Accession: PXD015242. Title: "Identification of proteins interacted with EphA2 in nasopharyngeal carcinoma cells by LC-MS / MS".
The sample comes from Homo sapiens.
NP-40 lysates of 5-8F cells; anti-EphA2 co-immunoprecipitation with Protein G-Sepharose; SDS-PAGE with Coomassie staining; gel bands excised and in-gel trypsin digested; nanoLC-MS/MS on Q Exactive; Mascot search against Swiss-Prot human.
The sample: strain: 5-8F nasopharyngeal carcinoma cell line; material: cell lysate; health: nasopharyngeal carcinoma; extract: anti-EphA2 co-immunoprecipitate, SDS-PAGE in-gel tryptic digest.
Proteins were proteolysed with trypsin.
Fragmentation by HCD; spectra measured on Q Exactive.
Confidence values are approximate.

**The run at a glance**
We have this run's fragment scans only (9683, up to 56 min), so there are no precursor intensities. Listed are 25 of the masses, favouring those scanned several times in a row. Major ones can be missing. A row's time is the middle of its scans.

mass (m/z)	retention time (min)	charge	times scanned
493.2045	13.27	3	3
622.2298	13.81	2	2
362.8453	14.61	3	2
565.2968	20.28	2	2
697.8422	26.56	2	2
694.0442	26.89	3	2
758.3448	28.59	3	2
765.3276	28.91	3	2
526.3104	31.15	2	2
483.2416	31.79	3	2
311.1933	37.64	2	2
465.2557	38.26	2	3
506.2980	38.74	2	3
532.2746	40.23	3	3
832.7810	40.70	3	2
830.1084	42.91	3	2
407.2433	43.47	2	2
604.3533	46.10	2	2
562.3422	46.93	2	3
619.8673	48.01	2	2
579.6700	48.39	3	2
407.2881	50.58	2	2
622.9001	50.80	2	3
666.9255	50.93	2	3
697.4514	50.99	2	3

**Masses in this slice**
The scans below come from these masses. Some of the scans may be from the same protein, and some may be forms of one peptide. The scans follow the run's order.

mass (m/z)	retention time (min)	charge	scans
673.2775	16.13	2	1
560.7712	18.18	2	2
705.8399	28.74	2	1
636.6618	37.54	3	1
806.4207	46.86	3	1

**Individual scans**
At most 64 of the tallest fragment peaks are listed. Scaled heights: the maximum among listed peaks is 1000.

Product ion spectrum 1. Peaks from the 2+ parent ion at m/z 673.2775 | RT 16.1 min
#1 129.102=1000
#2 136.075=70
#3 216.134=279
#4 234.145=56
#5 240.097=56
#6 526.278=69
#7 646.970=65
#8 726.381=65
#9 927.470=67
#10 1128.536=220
Potential peptides: {"KSYQC(+57.02)NEC(+57.02)EK": "60%"}
Protein: Zinc finger imprinted 3 (ZIM3, Q96PE6), if the peptide is right
Fragment ions: 216.134 = b2, 129.102 = y1-H2O, 136.075 = immonium Y

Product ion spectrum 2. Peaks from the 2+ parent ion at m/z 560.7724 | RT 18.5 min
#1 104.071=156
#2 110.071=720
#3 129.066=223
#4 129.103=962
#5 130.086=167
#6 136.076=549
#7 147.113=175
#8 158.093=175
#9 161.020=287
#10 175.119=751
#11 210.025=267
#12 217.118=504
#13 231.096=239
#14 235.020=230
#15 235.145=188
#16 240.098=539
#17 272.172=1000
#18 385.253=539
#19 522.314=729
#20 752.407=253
Potential peptides: {"(-17.03)-QQETEHIPR": "99%"}
Protein: Protein CIP2A (CIP2A, Q8TCG1)
Fragment ions: 175.119 = y1, 272.172 = y2, 385.253 = y3, 522.314 = y4, 752.407 = y6, 240.098 = b2, 158.093 = y1-NH3, 231.096 = internal-ET, 110.071 = immonium H

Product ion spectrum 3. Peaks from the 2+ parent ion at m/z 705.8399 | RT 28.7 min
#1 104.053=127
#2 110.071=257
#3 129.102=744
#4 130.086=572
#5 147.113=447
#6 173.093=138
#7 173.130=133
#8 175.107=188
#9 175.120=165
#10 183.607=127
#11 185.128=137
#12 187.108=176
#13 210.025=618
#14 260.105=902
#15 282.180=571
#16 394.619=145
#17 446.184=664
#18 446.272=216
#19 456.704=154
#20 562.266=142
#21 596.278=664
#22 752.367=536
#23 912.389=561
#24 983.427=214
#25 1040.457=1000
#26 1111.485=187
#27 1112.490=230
Potential peptides: {"VSLAGAC(+57.02)GVGGYGSR": "99%"}
Protein: Keratin, type II cytoskeletal 5 (KRT5, P13647) (or a close relative), a common contaminant
Fragment ions: 175.120 = y1, 596.278 = y6, 752.367 = y8, 912.389 = y9, 456.704 = y9++, 983.427 = y10, 1040.457 = y11, 1111.485 = y12, 187.108 = b2, 282.180 = b3-H2O, 185.128 = internal-LA, 1112.490 = y12 isotope

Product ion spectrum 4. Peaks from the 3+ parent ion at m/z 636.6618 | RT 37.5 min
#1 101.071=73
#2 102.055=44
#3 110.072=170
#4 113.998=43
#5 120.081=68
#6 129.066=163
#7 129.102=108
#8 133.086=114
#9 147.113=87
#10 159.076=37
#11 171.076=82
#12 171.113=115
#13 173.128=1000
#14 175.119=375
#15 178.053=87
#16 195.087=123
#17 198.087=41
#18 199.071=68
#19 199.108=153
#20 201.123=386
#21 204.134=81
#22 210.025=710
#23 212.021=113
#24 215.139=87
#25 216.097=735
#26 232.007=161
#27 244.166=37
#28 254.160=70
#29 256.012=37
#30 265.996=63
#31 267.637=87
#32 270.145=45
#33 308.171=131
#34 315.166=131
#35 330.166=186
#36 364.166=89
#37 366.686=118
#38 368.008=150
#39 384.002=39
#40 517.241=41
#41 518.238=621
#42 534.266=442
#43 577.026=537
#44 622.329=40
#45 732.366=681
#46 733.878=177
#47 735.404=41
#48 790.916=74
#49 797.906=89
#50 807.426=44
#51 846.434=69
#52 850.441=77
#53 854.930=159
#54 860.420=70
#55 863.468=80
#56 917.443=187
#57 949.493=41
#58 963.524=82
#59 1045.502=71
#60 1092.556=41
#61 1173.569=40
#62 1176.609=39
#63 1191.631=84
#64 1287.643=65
Potential peptides: {"TNVLGHLQQGGAPTPFDR": "99%"}
Protein: ATP-dependent 6-phosphofructokinase, liver type (PFKL, P17858)
Fragment ions: 175.119 = y1, 534.266 = y4, 267.637 = y4++, 732.366 = y6, 366.686 = y6++, 860.420 = y8, 917.443 = y9, 1045.502 = y10, 1173.569 = y11, 216.097 = b2, 315.166 = b3, 622.329 = b6, 863.468 = b8, 1176.609 = b12, 517.241 = y4-NH3, 198.087 = b2-H2O, 199.071 = b2-NH3, 270.145 = internal-APT, 308.171 = internal-LGH, 101.071 = immonium Q, 110.072 = immonium H, 120.081 = immonium F

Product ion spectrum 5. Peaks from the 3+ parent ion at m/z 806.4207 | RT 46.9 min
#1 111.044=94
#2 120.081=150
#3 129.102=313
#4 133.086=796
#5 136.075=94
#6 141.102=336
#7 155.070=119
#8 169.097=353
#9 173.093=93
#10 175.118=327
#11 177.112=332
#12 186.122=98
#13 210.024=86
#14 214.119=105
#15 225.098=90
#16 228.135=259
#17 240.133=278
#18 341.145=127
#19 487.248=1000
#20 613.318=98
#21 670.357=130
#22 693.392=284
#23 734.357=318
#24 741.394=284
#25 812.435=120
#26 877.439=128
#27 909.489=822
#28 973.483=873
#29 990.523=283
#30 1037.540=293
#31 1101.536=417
Potential peptides: {"EKSNFSLAILNVGAPAAGM(+15.99)NAAVR": "90%"}
Protein: ATP-dependent 6-phosphofructokinase, liver type (PFKL, P17858)
Fragment ions: 175.118 = y1, 734.357 = y7, 973.483 = y10, 487.248 = y10++, 1101.536 = y12, 173.093 = b3++, 877.439 = b8, 990.523 = b9, 670.357 = y7-CH4SO, 741.394 = y8-CH4SO, 812.435 = y9-CH4SO, 909.489 = y10-CH4SO, 1037.540 = y12-CH4SO, 240.133 = b2-H2O, 141.102 = internal-AP-CO, 169.097 = internal-AP, 186.122 = internal-NV-CO, 214.119 = internal-NV, 228.135 = internal-LN, 120.081 = immonium F

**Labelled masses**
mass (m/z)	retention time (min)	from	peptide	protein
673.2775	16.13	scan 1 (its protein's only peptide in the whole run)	KSYQC(+57.02)NEC(+57.02)EK (uncertain)	ZIM3, if the peptide is right (rests on one peptide)
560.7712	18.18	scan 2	(-17.03)-QQETEHIPR	CIP2A
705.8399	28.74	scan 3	VSLAGAC(+57.02)GVGGYGSR	KRT5 (or a close relative), a contaminant
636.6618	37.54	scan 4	TNVLGHLQQGGAPTPFDR	PFKL
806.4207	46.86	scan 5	EKSNFSLAILNVGAPAAGM(+15.99)NAAVR	PFKL

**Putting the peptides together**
- Scans 4 and 5: 2 peptides of ATP-dependent 6-phosphofructokinase, liver type (PFKL, P17858). These scans cover residues 396-419 and 655-672 of its 780 residues.